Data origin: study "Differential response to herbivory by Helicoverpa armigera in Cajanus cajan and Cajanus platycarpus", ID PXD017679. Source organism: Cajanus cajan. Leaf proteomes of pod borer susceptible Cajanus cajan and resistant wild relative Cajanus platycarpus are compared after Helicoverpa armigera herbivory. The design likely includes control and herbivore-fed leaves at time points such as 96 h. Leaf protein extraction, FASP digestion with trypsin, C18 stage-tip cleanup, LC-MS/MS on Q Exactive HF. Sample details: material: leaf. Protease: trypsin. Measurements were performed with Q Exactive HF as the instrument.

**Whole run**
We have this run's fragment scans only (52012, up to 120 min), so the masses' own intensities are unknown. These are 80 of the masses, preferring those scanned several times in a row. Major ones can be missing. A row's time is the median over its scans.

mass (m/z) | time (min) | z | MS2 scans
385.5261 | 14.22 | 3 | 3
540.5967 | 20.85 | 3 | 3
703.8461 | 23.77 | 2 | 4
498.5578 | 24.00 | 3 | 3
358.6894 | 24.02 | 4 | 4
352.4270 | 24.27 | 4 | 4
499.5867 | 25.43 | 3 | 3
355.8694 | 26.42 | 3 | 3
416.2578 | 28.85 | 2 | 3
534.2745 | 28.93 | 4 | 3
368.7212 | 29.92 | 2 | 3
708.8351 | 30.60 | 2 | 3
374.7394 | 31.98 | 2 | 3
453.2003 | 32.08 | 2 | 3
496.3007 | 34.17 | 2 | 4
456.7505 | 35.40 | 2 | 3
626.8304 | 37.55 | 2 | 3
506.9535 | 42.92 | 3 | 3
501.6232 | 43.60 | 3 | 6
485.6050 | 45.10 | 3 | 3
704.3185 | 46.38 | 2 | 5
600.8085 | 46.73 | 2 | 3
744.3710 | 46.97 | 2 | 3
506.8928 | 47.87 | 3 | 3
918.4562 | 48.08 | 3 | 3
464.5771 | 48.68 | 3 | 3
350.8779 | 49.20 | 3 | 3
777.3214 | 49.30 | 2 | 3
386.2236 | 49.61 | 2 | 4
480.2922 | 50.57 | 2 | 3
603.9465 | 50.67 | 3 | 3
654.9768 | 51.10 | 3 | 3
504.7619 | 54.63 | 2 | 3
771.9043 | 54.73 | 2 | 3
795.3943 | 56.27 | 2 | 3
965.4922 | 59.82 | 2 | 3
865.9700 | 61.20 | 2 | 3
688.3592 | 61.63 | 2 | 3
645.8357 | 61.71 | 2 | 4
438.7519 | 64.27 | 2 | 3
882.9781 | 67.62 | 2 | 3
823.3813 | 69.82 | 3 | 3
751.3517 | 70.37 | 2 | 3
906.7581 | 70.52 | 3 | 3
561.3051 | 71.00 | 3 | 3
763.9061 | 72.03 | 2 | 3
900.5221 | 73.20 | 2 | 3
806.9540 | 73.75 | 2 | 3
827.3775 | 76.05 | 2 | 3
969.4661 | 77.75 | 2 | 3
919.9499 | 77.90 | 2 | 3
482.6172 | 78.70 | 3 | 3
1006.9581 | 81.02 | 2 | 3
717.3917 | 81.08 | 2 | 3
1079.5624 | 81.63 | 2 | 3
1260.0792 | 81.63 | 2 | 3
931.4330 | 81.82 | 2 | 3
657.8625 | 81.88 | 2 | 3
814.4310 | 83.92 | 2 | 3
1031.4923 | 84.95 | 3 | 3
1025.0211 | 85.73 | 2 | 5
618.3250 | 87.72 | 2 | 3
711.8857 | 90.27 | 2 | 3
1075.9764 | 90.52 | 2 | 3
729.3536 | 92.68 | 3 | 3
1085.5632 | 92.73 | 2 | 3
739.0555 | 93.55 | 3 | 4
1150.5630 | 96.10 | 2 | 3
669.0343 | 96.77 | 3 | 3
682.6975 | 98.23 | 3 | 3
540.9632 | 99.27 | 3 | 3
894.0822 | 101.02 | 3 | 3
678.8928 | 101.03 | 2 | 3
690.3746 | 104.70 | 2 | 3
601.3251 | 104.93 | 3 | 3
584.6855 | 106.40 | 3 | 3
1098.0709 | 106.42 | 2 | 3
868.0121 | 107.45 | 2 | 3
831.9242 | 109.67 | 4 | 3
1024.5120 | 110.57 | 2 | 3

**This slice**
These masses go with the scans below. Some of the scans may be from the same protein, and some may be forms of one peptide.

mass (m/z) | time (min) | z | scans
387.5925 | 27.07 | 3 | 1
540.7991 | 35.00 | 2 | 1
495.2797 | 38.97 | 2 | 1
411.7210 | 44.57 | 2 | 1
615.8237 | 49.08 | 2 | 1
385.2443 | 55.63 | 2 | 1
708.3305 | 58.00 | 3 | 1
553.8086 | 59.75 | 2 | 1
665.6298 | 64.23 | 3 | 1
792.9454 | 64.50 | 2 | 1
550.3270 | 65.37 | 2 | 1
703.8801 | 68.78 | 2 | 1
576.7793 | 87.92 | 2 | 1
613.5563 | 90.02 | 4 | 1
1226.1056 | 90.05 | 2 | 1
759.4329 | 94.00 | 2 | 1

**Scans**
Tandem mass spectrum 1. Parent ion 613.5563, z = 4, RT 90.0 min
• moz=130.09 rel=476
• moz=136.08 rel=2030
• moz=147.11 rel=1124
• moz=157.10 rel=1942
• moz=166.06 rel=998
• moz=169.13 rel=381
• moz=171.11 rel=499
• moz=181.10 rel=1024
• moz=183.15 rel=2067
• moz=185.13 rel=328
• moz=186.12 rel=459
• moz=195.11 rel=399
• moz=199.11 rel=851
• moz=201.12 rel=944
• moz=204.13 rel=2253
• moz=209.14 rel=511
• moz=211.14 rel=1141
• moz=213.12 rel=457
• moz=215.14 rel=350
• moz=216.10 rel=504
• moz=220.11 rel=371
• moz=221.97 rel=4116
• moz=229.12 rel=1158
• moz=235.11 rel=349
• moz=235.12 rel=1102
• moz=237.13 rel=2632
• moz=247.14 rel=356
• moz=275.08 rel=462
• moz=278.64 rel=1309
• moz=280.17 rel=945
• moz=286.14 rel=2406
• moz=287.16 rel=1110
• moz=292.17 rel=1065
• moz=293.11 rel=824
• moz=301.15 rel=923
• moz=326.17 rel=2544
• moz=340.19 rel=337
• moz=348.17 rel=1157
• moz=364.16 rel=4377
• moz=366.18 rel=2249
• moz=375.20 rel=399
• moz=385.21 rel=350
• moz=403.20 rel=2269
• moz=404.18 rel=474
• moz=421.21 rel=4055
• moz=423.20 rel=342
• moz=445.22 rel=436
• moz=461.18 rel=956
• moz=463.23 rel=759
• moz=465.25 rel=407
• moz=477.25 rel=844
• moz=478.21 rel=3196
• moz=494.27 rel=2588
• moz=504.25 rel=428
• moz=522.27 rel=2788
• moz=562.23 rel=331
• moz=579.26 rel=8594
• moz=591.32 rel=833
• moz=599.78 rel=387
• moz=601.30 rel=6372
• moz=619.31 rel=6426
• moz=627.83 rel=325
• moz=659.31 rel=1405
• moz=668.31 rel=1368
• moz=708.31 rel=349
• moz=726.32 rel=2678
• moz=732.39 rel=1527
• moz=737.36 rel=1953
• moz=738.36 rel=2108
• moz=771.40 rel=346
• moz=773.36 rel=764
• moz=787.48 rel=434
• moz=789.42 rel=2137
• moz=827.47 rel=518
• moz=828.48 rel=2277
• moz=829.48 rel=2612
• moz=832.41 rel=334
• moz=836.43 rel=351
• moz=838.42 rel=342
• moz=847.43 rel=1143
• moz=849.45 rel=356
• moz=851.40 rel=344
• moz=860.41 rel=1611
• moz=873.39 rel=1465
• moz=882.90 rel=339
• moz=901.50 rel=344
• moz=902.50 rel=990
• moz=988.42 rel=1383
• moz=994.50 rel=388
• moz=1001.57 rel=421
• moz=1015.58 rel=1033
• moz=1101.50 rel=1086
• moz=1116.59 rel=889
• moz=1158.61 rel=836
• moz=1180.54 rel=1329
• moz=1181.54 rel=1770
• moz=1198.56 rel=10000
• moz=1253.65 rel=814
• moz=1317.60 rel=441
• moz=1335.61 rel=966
Peak assignments: {"y1 +K": 147.11, "y2 +G": 204.13, "y3 +C[+57.0215]": 364.16, "y4 +N": 478.21, "y5 +T": 579.26, "y6 +F": 726.32, "y7 +F": 873.39, "y8 +D": 988.42, "y9 +L": 1101.50, "y10 +P": 1198.56, "y10++": 599.78, "y11 +H": 1335.61, "y11++": 668.31, "y15++": 860.41, "b2 +KY": 292.17, "b3 +E": 421.21, "b5 +PT": 619.31, "b6 +I": 732.39, "b7 +G": 789.42, "b10 +VEV": 1116.59, "b11 +H": 1253.65, "y1-NH3": 130.09, "y2-H2O": 186.12, "y4-NH3": 461.18, "y5-NH3": 562.23, "y6-H2O": 708.31, "y10-H2O": 1180.54, "y10-NH3": 1181.54, "y11-H2O": 1317.60, "y11-H2O++": 659.31, "y13-H2O++": 773.36, "y15-H2O++": 851.40, "b3-H2O": 403.20, "b3-NH3": 404.18, "b5-H2O": 601.30, "b5-H2O++": 301.15, "b7-H2O": 771.40, "a5": 591.32, "internal-GV": 157.10, "internal-IG": 171.11, "internal-PT-H2O": 181.10, "internal-PL-CO": 183.15, "internal-PT": 199.11, "internal-VE-CO": 201.12, "internal-VH-CO": 209.14, "internal-PL": 211.14, "internal-TI": 215.14, "internal-TN": 216.10, "internal-VE": 229.12, "internal-HP": 235.12, "internal-VH": 237.13, "internal-NC[+57.0215]": 275.08, "internal-GVE": 286.14, "internal-YE": 293.11, "internal-PLD": 326.17, "internal-EVH-H2O": 348.17, "internal-EVH": 366.18, "internal-GVEV": 385.21, "internal-EVHP": 463.23, "internal-VEVH": 465.25, "imm Y": 136.08}
Best candidate: KYEPTIGVEVHPLDFFTNC[+57.0215]GK
Confidence: near certain, 99%

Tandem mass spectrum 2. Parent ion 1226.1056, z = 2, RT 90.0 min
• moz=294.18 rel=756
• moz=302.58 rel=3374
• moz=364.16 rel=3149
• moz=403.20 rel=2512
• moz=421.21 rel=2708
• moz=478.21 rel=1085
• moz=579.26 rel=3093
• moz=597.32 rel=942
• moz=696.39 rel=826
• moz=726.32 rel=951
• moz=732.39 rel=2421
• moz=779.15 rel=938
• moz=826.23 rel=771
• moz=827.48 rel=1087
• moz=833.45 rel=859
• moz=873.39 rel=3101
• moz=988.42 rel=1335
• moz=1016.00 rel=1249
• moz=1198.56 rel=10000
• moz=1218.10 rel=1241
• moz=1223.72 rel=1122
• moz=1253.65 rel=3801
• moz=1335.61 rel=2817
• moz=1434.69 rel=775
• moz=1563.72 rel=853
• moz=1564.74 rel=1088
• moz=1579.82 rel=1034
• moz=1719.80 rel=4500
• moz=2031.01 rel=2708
Same neutral mass as scan 1, at another charge and at about the same time. The peaks in common include scan 1's y3, y4, y5, y6, y7, y8, y10 and y11.
Peak assignments: {"y3 +C[+57.0215]GK": 364.16, "y4 +N": 478.21, "y5 +T": 579.26, "y6 +F": 726.32, "y7 +F": 873.39, "y8 +D": 988.42, "y10 +PL": 1198.56, "y11 +H": 1335.61, "y12 +V": 1434.69, "y13 +E": 1563.72, "y15 +GV": 1719.80, "y18 +PTI": 2031.01, "y18++": 1016.00, "b3 +KYE": 421.21, "b6 +PTI": 732.39, "b11": 1253.65, "b3-H2O": 403.20}
Best candidate: KYEPTIGVEVHPLDFFTNC[+57.0215]GK
Confidence: near certain, 99%

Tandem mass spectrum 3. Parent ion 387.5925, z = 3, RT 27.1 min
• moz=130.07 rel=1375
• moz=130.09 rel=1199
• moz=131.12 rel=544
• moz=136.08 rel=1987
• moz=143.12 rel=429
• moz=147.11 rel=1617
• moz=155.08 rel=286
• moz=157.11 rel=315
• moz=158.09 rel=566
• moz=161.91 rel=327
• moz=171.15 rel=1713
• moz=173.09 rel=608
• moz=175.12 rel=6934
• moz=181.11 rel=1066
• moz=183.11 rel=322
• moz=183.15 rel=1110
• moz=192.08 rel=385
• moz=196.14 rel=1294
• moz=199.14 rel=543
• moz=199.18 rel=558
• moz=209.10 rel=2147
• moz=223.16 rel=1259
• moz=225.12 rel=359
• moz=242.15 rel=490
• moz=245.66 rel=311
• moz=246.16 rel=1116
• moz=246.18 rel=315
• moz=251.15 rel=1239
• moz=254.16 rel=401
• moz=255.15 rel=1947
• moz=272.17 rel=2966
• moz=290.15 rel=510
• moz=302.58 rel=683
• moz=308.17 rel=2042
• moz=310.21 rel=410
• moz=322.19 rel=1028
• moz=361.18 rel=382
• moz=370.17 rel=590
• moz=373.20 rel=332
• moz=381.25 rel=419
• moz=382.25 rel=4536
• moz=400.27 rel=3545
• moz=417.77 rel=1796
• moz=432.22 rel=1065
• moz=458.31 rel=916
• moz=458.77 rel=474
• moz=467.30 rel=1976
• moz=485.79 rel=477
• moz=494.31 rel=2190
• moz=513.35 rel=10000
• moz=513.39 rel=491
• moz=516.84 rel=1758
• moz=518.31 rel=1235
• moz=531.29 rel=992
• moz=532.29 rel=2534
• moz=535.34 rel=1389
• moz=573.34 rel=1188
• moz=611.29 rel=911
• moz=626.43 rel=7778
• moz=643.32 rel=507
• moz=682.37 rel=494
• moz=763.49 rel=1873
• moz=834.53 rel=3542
Peak assignments: {"y1 +R": 175.12, "y2 +P": 272.17, "y3 +K": 400.27, "y4 +L": 513.35, "y5 +L": 626.43, "y6 +H": 763.49, "y6++": 382.25, "y7 +A": 834.53, "y7++": 417.77, "y8++ +V": 467.30, "y9++ +V": 516.84, "b5": 535.34, "y1-H2O": 157.11, "y1-NH3": 158.09, "y2-H2O": 254.16, "y2-NH3": 255.15, "b3-NH3": 310.21, "b5-NH3": 518.31, "internal-VV-CO": 171.15, "internal-AH-CO": 181.11, "internal-VV": 199.14, "internal-AH": 209.10, "internal-HL-CO": 223.16, "internal-HL": 251.15, "internal-VAH": 308.17, "internal-AHL": 322.19}
Best candidate: KVVAHLLKPR
Confidence: near certain, 99%

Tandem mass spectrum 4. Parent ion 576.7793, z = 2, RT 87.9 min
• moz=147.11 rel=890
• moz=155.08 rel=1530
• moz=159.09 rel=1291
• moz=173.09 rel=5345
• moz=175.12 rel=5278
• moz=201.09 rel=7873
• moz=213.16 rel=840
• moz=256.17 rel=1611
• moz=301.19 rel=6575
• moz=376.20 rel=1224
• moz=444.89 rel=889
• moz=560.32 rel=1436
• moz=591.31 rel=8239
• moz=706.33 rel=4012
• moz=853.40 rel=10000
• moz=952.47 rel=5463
Peak assignments: {"y1 +R": 175.12, "y4 +WMV": 591.31, "y5 +D": 706.33, "y6 +F": 853.40, "y7 +V": 952.47, "b2 +AE": 201.09, "a2": 173.09, "imm W": 159.09}
Best candidate: AEVFDWMVR
Confidence: near certain, 99%

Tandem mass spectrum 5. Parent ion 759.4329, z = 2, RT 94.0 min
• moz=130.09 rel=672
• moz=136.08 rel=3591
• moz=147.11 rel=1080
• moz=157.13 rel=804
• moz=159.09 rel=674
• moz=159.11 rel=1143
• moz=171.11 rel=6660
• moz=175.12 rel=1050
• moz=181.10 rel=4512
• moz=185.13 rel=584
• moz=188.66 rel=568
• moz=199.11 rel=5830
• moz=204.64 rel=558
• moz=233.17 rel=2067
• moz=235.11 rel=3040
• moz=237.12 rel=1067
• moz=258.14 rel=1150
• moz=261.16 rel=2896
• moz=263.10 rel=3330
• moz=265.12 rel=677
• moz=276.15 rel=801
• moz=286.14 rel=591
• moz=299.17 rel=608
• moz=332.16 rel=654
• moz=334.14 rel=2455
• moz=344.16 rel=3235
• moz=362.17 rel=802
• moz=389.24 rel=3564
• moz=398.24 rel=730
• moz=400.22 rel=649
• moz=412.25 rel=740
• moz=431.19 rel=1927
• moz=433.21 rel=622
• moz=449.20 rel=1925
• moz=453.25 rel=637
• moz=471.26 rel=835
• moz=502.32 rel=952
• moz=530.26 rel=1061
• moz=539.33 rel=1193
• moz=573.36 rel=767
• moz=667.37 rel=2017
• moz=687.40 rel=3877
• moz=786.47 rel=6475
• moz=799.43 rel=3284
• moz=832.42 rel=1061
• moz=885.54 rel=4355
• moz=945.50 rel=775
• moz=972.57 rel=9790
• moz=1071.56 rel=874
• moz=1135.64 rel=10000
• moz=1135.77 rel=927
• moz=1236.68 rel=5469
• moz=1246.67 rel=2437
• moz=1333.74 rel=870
Peak assignments: {"y1 +K": 147.11, "y2 +E": 276.15, "y3 +L": 389.24, "y4 +I": 502.32, "y5 +A": 573.36, "y6 +N": 687.40, "y7 +V": 786.47, "y8 +V": 885.54, "y9 +S": 972.57, "y10 +Y": 1135.64, "y11 +T": 1236.68, "y12 +P": 1333.74, "y12++": 667.37, "b2 +LA": 185.13, "b9": 945.50, "y1-NH3": 130.09, "y2-H2O": 258.14, "a2": 157.13, "internal-PT-CO": 171.11, "internal-PT-H2O": 181.10, "internal-PT": 199.11, "internal-TY-CO": 237.12, "internal-TY": 265.12, "internal-NAI": 299.17, "internal-PTY-H2O": 344.16, "internal-PTY": 362.17, "internal-VNAI": 398.24, "internal-SVVN": 400.22, "internal-NAIL": 412.25, "internal-APTY": 433.21, "internal-PTYS": 449.20, "imm Y": 136.08}
Best candidate: LAPTYSVVNAILEK
Confidence: near certain, 99%

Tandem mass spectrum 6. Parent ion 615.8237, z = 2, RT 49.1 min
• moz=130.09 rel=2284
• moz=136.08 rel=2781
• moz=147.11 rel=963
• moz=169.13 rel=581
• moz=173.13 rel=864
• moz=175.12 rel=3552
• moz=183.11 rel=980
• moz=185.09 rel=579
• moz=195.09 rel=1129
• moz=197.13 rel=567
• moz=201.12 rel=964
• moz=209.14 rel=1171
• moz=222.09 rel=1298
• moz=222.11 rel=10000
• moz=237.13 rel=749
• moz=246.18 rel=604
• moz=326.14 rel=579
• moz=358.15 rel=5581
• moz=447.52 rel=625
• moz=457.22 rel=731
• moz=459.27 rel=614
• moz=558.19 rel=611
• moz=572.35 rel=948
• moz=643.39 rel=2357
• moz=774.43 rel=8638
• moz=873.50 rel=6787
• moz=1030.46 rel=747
Peak assignments: {"y1 +R": 175.12, "y4 +VGQ": 459.27, "y5 +L": 572.35, "y6 +A": 643.39, "y7 +M": 774.43, "y8 +V": 873.50, "b3 +YGH": 358.15, "b4 +V": 457.22, "internal-GH": 195.09, "internal-HV-CO": 209.14, "internal-HV": 237.13, "imm Y": 136.08}
Best candidate: YGHVMALVGQR
Confidence: near certain, 99%

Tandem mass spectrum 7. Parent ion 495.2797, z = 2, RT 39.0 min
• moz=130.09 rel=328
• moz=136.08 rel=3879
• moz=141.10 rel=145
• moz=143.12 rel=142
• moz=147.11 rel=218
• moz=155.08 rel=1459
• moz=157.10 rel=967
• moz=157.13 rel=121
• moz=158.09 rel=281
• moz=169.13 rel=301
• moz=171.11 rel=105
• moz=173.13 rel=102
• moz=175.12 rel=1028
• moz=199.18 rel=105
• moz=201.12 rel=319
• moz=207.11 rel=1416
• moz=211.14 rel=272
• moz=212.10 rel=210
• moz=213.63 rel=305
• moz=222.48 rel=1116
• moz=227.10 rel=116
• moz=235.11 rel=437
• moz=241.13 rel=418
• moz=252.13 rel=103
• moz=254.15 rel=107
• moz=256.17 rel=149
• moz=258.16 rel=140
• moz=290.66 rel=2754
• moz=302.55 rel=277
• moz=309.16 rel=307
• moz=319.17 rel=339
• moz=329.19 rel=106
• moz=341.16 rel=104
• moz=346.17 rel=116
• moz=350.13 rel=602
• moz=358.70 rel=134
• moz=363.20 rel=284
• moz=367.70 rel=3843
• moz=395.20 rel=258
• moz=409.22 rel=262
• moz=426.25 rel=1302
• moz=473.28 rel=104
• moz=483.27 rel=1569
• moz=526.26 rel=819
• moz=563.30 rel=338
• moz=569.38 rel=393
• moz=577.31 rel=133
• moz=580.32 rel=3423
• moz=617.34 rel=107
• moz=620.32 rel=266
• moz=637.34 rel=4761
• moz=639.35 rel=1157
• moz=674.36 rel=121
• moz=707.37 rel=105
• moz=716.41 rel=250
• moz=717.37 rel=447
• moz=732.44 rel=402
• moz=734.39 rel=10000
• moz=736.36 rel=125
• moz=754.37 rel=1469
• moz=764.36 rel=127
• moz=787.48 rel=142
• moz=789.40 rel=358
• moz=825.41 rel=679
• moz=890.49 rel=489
Peak assignments: {"y1 +R": 175.12, "y3 +GP": 329.19, "y4 +P": 426.25, "y5 +G": 483.27, "y6 +P": 580.32, "y6++": 290.66, "y7 +G": 637.34, "y7++": 319.17, "y8 +P": 734.39, "y8++": 367.70, "y10 +GV": 890.49, "b2 +VG": 157.10, "b3 +V": 256.17, "y1-NH3": 158.09, "y4-NH3": 409.22, "y7-NH3": 620.32, "y8-NH3": 717.37, "internal-PG": 155.08, "internal-GPG": 212.10, "internal-PGP": 252.13, "internal-GVP": 254.15, "internal-PGPG": 309.16}
Best candidate: VGVPGPGPGPR
Confidence: near certain, 99%
Probable co-eluting peptide: TRYPVVVR, charge 2, m/z 495.30; its peaks: b2 258.16, y5 569.38, b5 617.34, b6 716.41, y6 732.44

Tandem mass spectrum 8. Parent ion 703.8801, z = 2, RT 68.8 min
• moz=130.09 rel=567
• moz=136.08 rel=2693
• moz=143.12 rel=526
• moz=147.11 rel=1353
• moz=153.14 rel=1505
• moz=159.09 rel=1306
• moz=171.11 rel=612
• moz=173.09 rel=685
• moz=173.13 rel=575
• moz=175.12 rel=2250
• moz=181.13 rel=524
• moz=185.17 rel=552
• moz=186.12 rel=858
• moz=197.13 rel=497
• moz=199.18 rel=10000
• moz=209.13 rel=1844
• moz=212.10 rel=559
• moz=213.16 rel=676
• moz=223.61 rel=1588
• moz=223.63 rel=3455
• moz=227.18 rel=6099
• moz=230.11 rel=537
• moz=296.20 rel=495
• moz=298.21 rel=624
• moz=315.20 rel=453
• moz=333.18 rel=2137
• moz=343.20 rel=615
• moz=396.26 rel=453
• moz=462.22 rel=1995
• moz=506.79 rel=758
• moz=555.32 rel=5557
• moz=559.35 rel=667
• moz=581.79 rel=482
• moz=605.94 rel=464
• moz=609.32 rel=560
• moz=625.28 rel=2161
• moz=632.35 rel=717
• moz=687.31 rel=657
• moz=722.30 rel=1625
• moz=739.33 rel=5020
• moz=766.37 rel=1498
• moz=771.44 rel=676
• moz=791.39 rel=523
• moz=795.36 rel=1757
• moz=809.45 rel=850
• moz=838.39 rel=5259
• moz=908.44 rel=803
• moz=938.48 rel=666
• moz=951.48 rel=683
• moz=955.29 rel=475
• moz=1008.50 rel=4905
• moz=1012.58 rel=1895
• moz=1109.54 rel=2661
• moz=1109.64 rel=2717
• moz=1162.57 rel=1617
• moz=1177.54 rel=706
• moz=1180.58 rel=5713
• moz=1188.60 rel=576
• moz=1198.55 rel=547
Peak assignments: {"y1 +K": 147.11, "y3 +GE": 333.18, "y4 +E": 462.22, "y5 +Y": 625.28, "y6 +N": 739.33, "y7 +V": 838.39, "y8 +L": 951.48, "y9 +G": 1008.50, "y10 +T": 1109.54, "y11 +A": 1180.58, "b2 +LL": 227.18, "b3 +A": 298.21, "y1-NH3": 130.09, "y6-NH3": 722.30, "y11-H2O": 1162.57, "y11-H2O++": 581.79, "a2": 199.18, "internal-AT": 173.09, "internal-LV-CO": 185.17, "internal-ATG-H2O": 212.10, "internal-LV": 213.16, "internal-ATG": 230.11, "internal-LATG": 343.20, "imm Y": 136.08}
Best candidate: LLATGLVNYEGEK
Confidence: near certain, 99%
Probable co-eluting peptide: IGKPPQIDISALR, charge 2, m/z 704.42; its peaks: b2 171.11, y1 175.12, b4 396.26, y5 559.35, y9 1012.58, y10 1109.64

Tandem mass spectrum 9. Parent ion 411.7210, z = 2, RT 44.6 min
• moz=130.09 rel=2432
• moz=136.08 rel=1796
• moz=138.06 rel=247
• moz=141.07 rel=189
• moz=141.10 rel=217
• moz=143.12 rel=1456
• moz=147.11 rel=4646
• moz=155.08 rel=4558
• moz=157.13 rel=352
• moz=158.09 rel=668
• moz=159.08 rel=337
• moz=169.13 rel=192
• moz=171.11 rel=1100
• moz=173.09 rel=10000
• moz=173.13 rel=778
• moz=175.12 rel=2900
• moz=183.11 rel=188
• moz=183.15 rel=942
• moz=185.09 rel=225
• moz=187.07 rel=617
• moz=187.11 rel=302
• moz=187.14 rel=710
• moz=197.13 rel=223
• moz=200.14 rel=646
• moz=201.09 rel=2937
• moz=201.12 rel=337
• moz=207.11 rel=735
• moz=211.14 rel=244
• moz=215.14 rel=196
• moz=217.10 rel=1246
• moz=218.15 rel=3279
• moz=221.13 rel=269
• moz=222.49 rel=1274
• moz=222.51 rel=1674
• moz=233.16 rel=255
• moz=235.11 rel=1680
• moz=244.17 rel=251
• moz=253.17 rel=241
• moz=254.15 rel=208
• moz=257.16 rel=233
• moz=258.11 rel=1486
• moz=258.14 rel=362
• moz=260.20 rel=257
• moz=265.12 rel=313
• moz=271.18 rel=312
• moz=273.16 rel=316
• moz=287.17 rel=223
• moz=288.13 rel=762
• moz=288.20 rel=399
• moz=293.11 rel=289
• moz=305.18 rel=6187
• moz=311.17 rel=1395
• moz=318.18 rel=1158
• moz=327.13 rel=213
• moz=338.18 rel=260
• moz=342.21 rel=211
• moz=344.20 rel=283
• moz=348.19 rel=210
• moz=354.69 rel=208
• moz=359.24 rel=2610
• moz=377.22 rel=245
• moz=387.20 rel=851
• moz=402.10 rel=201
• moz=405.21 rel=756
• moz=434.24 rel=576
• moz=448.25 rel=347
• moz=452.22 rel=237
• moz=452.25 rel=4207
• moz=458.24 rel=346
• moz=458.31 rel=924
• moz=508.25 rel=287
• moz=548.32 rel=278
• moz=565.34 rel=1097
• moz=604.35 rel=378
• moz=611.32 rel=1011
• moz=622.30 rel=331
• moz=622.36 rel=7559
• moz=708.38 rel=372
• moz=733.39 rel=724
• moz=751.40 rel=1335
Peak assignments: {"y1 +K": 147.11, "y2 +A": 218.15, "y3 +S": 305.18, "y4 +F": 452.25, "y5 +L": 565.34, "y6 +G": 622.36, "y7 +E": 751.40, "b2 +AE": 201.09, "b3 +G": 258.11, "y1-NH3": 130.09, "y2-H2O": 200.14, "y2-NH3": 201.12, "y3-H2O": 287.17, "y4-H2O": 434.24, "y6-H2O": 604.35, "y7-H2O": 733.39, "a2": 173.09, "internal-SA-H2O": 141.07, "internal-GL-CO": 143.12, "internal-SA": 159.08, "internal-GL": 171.11, "internal-EG": 187.07, "internal-FS-CO": 207.11, "internal-FS-H2O": 217.10, "internal-FS": 235.11, "internal-GLF": 318.18, "internal-LFS": 348.19, "internal-GLFS": 405.21}
Best candidate: AEGLFSAK
Confidence: near certain, 99%

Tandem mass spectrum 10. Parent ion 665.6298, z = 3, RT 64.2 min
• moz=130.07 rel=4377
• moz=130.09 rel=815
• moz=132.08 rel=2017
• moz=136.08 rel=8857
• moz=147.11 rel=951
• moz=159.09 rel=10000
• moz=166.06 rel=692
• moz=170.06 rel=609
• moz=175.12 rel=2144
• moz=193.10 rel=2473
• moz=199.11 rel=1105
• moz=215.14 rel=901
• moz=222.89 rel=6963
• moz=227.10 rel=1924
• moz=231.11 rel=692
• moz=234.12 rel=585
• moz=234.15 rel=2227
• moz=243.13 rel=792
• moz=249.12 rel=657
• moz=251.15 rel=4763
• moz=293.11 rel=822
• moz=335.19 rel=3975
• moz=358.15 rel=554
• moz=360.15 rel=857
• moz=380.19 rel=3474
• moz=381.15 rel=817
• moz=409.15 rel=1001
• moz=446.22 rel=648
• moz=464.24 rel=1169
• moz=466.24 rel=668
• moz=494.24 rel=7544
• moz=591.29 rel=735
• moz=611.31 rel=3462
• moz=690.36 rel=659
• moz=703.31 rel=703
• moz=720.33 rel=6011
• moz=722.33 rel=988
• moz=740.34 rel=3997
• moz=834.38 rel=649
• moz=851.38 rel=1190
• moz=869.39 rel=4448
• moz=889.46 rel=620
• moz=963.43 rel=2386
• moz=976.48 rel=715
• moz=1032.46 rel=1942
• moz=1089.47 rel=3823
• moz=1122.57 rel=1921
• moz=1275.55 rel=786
Peak assignments: {"y1 +K": 147.11, "y2 +S": 234.15, "y3 +T": 335.19, "y4 +E": 464.24, "y5 +F": 611.31, "y6 +E": 740.34, "y7 +E": 869.39, "y8 +Y": 1032.46, "y9 +G": 1089.47, "y10 +W": 1275.55, "b2 +IH": 251.15, "b3 +E": 380.19, "b4 +N": 494.24, "b5 +P": 591.29, "b6 +E": 720.33, "b8 +WG": 963.43, "y1-NH3": 130.09, "y3-H2O++": 159.09, "y4-H2O": 446.22, "y6-H2O": 722.33, "y7-H2O": 851.38, "b6-NH3": 703.31, "a4": 466.24, "internal-PE-CO": 199.11, "internal-PE": 227.10, "internal-YE": 293.11, "internal-HEN": 381.15, "imm Y": 136.08}
Best candidate: IHENPEWGYEEFETSK
Confidence: near certain, 99%

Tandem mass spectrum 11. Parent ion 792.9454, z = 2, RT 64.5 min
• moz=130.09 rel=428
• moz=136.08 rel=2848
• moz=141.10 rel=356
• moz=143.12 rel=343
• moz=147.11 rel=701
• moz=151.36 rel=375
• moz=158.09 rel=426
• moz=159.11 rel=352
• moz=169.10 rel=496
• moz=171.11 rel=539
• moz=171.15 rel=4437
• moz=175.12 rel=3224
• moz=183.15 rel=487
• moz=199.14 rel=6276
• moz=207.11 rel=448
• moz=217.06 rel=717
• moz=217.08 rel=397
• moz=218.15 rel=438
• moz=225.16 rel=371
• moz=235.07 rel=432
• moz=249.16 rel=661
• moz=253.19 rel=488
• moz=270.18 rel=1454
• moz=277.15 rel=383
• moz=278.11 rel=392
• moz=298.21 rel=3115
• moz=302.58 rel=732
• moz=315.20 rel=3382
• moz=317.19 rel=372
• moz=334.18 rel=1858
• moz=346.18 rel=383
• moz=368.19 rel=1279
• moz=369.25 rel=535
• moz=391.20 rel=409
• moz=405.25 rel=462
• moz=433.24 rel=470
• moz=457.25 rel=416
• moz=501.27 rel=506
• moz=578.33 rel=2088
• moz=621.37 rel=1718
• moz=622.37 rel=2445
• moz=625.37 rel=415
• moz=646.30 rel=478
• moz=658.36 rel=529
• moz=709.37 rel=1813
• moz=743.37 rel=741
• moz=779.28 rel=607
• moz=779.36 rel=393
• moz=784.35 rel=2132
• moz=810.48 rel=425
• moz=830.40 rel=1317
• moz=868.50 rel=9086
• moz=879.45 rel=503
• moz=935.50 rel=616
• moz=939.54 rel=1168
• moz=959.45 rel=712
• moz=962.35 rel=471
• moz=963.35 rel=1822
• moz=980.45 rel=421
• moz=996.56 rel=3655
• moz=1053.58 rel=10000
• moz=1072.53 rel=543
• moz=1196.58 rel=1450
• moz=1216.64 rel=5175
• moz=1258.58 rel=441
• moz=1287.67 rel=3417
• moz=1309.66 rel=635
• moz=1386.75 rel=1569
Peak assignments: {"y1 +R": 175.12, "y5": 658.36, "y7 +PI": 868.50, "y8 +A": 939.54, "y9 +G": 996.56, "y10 +G": 1053.58, "y11 +Y": 1216.64, "y12 +A": 1287.67, "y13 +V": 1386.75, "b2 +VV": 199.14, "b3 +V": 298.21, "b4 +A": 369.25, "y1-NH3": 158.09, "a2": 171.15, "internal-AP-CO": 141.10, "internal-VA-CO": 143.12, "internal-AP": 169.10, "internal-VA": 171.11, "internal-VVA": 270.18, "internal-YGG": 278.11, "internal-VAY": 334.18, "internal-VAYG": 391.20, "internal-VVAY": 433.24, "imm Y": 136.08}
Best candidate: VVVAYGGAPINQQLR
Confidence: near certain, 99%

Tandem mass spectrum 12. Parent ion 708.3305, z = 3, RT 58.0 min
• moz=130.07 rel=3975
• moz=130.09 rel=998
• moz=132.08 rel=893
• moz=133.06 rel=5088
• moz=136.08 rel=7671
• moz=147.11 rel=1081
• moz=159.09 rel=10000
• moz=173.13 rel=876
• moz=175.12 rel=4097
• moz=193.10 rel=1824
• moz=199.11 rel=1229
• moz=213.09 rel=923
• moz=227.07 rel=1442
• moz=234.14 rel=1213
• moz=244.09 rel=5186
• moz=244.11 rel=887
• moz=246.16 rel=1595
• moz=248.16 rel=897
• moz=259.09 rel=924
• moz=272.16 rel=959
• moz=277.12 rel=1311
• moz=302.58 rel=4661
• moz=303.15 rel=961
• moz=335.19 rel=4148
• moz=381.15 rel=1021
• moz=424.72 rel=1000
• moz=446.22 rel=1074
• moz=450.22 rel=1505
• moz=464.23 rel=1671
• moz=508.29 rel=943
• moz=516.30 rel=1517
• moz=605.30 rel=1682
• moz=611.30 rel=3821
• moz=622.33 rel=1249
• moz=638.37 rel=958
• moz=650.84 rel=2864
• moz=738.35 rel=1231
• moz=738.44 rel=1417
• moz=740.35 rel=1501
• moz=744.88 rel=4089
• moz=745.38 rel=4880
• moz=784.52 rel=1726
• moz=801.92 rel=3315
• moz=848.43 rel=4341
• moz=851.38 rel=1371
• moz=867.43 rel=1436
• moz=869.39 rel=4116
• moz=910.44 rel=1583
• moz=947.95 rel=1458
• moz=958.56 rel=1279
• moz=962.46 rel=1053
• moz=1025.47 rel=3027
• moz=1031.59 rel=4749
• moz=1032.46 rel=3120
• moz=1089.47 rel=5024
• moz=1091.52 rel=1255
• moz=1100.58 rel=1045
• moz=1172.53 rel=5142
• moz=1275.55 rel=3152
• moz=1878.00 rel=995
Relative to scan 10, this peptide measures about 128.10 Da heavier. Shared peaks include scan 10's y3, y4, y5, y6, y7, y8, y9 and y10. Moved by the same mass: that scan's b3 to 508.29 (b4 here), b4 to 622.33 (b5 here), b6 to 848.43 (b7 here), b8 to 1091.52 (b9 here).
Peak assignments: {"y1 +K": 147.11, "y2 +S": 234.14, "y3 +T": 335.19, "y4 +E": 464.23, "y5 +F": 611.30, "y6 +E": 740.35, "y7 +E": 869.39, "y8 +Y": 1032.46, "y9 +G": 1089.47, "y10 +W": 1275.55, "b4": 508.29, "b5 +N": 622.33, "b7 +PE": 848.43, "b7++": 424.72, "b9 +WG": 1091.52, "y1-NH3": 130.09, "y3-H2O++": 159.09, "y4-H2O": 446.22, "y7-H2O": 851.38, "b5-NH3": 605.30, "b5-NH3++": 303.15, "internal-EN": 244.09, "internal-WG": 244.11, "internal-EE": 259.09, "internal-EF": 277.12, "internal-HEN": 381.15, "imm Y": 136.08}
Best candidate: KIHENPEWGYEEFETSK
Confidence: near certain, 99%

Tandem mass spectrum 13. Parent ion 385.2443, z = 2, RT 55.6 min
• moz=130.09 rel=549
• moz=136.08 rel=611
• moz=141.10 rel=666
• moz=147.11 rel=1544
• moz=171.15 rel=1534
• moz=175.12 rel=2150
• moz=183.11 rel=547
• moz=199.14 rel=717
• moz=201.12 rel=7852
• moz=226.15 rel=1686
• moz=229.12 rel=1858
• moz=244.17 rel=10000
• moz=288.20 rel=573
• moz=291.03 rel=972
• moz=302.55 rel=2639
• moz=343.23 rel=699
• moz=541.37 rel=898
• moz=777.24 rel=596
Peak assignments: {"y1 +K": 147.11, "y2 +P": 244.17, "y3 +V": 343.23, "y5 +VV": 541.37, "b2 +DL": 229.12, "y1-NH3": 130.09, "y2-H2O": 226.15, "a2": 201.12, "internal-VV-CO": 171.15, "internal-VV": 199.14}
Best candidate: DLVVVPK
Confidence: near certain, 98%

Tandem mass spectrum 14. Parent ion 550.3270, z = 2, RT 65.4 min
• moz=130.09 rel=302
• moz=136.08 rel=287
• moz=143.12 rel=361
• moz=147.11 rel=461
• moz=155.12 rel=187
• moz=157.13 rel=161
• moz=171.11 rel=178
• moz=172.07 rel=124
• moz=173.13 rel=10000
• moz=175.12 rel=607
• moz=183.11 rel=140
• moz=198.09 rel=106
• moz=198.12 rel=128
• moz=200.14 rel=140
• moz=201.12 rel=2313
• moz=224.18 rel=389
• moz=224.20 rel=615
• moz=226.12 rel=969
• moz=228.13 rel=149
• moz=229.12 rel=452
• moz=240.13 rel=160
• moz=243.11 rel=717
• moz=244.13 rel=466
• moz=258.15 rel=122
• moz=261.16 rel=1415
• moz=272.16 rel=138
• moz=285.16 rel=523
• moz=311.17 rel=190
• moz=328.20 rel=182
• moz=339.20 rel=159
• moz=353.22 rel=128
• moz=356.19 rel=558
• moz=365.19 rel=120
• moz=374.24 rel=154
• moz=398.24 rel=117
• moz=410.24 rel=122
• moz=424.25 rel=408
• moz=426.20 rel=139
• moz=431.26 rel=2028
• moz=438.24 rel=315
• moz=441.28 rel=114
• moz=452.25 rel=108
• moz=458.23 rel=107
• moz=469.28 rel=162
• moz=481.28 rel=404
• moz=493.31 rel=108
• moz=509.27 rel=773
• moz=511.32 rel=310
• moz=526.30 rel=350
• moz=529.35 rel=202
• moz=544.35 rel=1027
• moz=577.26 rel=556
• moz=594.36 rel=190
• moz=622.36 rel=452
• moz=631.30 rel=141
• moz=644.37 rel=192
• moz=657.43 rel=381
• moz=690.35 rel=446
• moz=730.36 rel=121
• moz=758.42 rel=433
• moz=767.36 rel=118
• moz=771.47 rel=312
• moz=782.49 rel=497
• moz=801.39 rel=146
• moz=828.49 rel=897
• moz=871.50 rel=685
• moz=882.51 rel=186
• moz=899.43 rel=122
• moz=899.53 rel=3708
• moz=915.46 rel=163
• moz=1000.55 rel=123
Peak assignments: {"y1 +K": 147.11, "y2 +N": 261.16, "y3 +I": 374.24, "y4 +G": 431.26, "y5 +L": 544.35, "y6 +L": 657.43, "y7 +N": 771.47, "y8 +G": 828.49, "y9 +A": 899.53, "b2 +TV": 201.12, "b3 +A": 272.16, "y1-NH3": 130.09, "y2-NH3": 244.13, "y9-NH3": 882.51, "b2-H2O": 183.11, "b4-H2O": 311.17, "b5-NH3": 426.20, "a2": 173.13, "internal-VA-CO": 143.12, "internal-VA": 171.11, "internal-GN": 172.07, "internal-NL-CO": 200.14, "internal-NL": 228.13, "internal-AGN": 243.11, "internal-GNL": 285.16, "internal-AGNL": 356.19, "internal-GNLL": 398.24}
Best candidate: TVAGNLLGINK
Confidence: near certain, 99%

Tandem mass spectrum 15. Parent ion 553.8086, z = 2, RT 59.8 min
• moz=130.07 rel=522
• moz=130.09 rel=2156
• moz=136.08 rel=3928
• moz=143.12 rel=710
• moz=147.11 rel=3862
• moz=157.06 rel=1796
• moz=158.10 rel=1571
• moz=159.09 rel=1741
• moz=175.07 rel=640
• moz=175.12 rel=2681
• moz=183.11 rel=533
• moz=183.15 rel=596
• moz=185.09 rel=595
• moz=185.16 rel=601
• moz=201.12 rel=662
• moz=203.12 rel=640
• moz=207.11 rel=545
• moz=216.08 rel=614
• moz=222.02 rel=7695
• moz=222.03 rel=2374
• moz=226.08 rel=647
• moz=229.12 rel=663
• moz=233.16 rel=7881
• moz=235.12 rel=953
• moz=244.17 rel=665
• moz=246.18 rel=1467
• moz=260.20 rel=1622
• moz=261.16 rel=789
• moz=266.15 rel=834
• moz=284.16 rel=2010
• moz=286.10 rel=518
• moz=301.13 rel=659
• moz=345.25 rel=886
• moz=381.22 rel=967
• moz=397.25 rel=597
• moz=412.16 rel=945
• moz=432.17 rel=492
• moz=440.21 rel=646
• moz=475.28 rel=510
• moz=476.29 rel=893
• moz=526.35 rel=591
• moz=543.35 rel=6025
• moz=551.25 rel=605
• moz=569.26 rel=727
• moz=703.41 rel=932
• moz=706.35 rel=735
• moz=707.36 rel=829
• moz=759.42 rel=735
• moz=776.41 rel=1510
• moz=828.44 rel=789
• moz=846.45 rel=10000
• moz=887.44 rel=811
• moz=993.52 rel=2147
Peak assignments: {"y1 +K": 147.11, "y2 +L": 260.20, "y5 +PSV": 543.35, "y7 +SE": 759.42, "y8 +S": 846.45, "y9 +F": 993.52, "b2 +IF": 261.16, "y1-NH3": 130.09, "y8-H2O": 828.44, "a2": 233.16, "internal-SS-H2O": 157.06, "internal-SS": 175.07, "internal-PS": 185.09, "internal-PSV-H2O": 266.15, "internal-PSV": 284.16, "internal-PSVL": 397.25}
Best candidate: IFSSEPSVLK
Confidence: very likely, 95%

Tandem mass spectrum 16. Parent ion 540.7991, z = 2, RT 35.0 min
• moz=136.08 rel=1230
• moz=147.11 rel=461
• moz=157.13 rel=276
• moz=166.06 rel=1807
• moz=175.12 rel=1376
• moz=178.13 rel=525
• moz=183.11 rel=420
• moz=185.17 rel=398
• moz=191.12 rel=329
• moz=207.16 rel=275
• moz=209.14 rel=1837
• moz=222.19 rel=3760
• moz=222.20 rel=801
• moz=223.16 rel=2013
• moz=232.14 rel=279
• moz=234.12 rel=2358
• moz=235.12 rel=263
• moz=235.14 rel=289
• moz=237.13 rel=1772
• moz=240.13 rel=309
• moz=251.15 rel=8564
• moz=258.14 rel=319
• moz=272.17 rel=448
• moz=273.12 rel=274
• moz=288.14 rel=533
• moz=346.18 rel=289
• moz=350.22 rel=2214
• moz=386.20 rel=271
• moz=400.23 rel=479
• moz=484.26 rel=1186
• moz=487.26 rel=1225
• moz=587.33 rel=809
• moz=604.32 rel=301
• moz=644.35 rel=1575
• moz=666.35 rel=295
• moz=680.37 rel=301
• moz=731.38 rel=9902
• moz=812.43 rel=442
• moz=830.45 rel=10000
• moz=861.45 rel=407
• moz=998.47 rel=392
Peak assignments: {"y1 +R": 175.12, "y2 +G": 232.14, "y4 +GG": 346.18, "y7 +GAL": 587.33, "y8 +G": 644.35, "y9 +S": 731.38, "y10 +V": 830.45, "y11++ +H": 484.26, "b2 +LH": 251.15, "b3 +V": 350.22, "y10-H2O": 812.43, "b7-H2O": 604.32, "a2": 223.16, "internal-HV-CO": 209.14, "internal-HV": 237.13, "internal-SGGA": 273.12}
Best candidate: LHVSGGALGGGR
Confidence: near certain, 99%

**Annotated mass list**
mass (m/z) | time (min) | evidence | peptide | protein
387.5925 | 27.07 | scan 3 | KVVAHLLKPR | Serine/threonine-protein phosphatase (A0A151R954)
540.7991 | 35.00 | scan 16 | LHVSGGALGGGR | Serine/threonine-protein phosphatase (A0A151R954)
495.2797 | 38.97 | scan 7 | VGVPGPGPGPR | Serine/threonine-protein phosphatase (A0A151R954)
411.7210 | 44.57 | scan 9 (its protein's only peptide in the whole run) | AEGLFSAK | Mitochondrial pyruvate carrier (A0A151TQ70) (rests on one peptide)
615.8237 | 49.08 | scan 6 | YGHVMALVGQR | Serine/threonine-protein phosphatase (A0A151R954)
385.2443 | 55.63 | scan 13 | DLVVVPK | Serine/threonine-protein phosphatase (A0A151R954)
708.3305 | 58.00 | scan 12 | KIHENPEWGYEEFETSK | IAA-amino acid hydrolase ILR1-like 4 (A0A151SGY7)
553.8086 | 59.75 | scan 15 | IFSSEPSVLK | Serine/threonine-protein phosphatase (A0A151R954)
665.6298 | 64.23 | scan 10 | IHENPEWGYEEFETSK | IAA-amino acid hydrolase ILR1-like 4 (A0A151SGY7)
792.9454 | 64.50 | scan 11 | VVVAYGGAPINQQLR | RNA helicase (A0A151QZJ3)
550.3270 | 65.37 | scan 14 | TVAGNLLGINK | IAA-amino acid hydrolase ILR1-like 4 (A0A151SGY7)
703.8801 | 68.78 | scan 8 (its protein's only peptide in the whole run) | LLATGLVNYEGEK | Secologanin synthase (A0A151SVP3) (rests on one peptide)
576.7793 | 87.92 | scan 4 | AEVFDWMVR | IAA-amino acid hydrolase ILR1-like 4 (A0A151SGY7)
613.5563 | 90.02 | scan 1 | KYEPTIGVEVHPLDFFTNC[+57.0215]GK | GTP-binding nuclear protein (A0A151RVL0)
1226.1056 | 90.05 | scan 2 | KYEPTIGVEVHPLDFFTNC[+57.0215]GK | GTP-binding nuclear protein (A0A151RVL0)
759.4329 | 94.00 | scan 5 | LAPTYSVVNAILEK | Serine/threonine-protein phosphatase (A0A151R954)

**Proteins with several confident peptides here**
- Scans 3, 5, 6, 7, 13, 15 and 16: 7 peptides of Serine/threonine-protein phosphatase (KK1_039652, A0A151R954). These scans cover residues 69-82, 216-237, 417-428, 724-733, 760-769 and 1017-1023 of its 1075 residues.
- Scans 4, 10, 12 and 14: 4 peptides of IAA-amino acid hydrolase ILR1-like 4 (KK1_000274, A0A151SGY7). These scans cover residues 42-50, 54-70 and 346-356 of its 441 residues.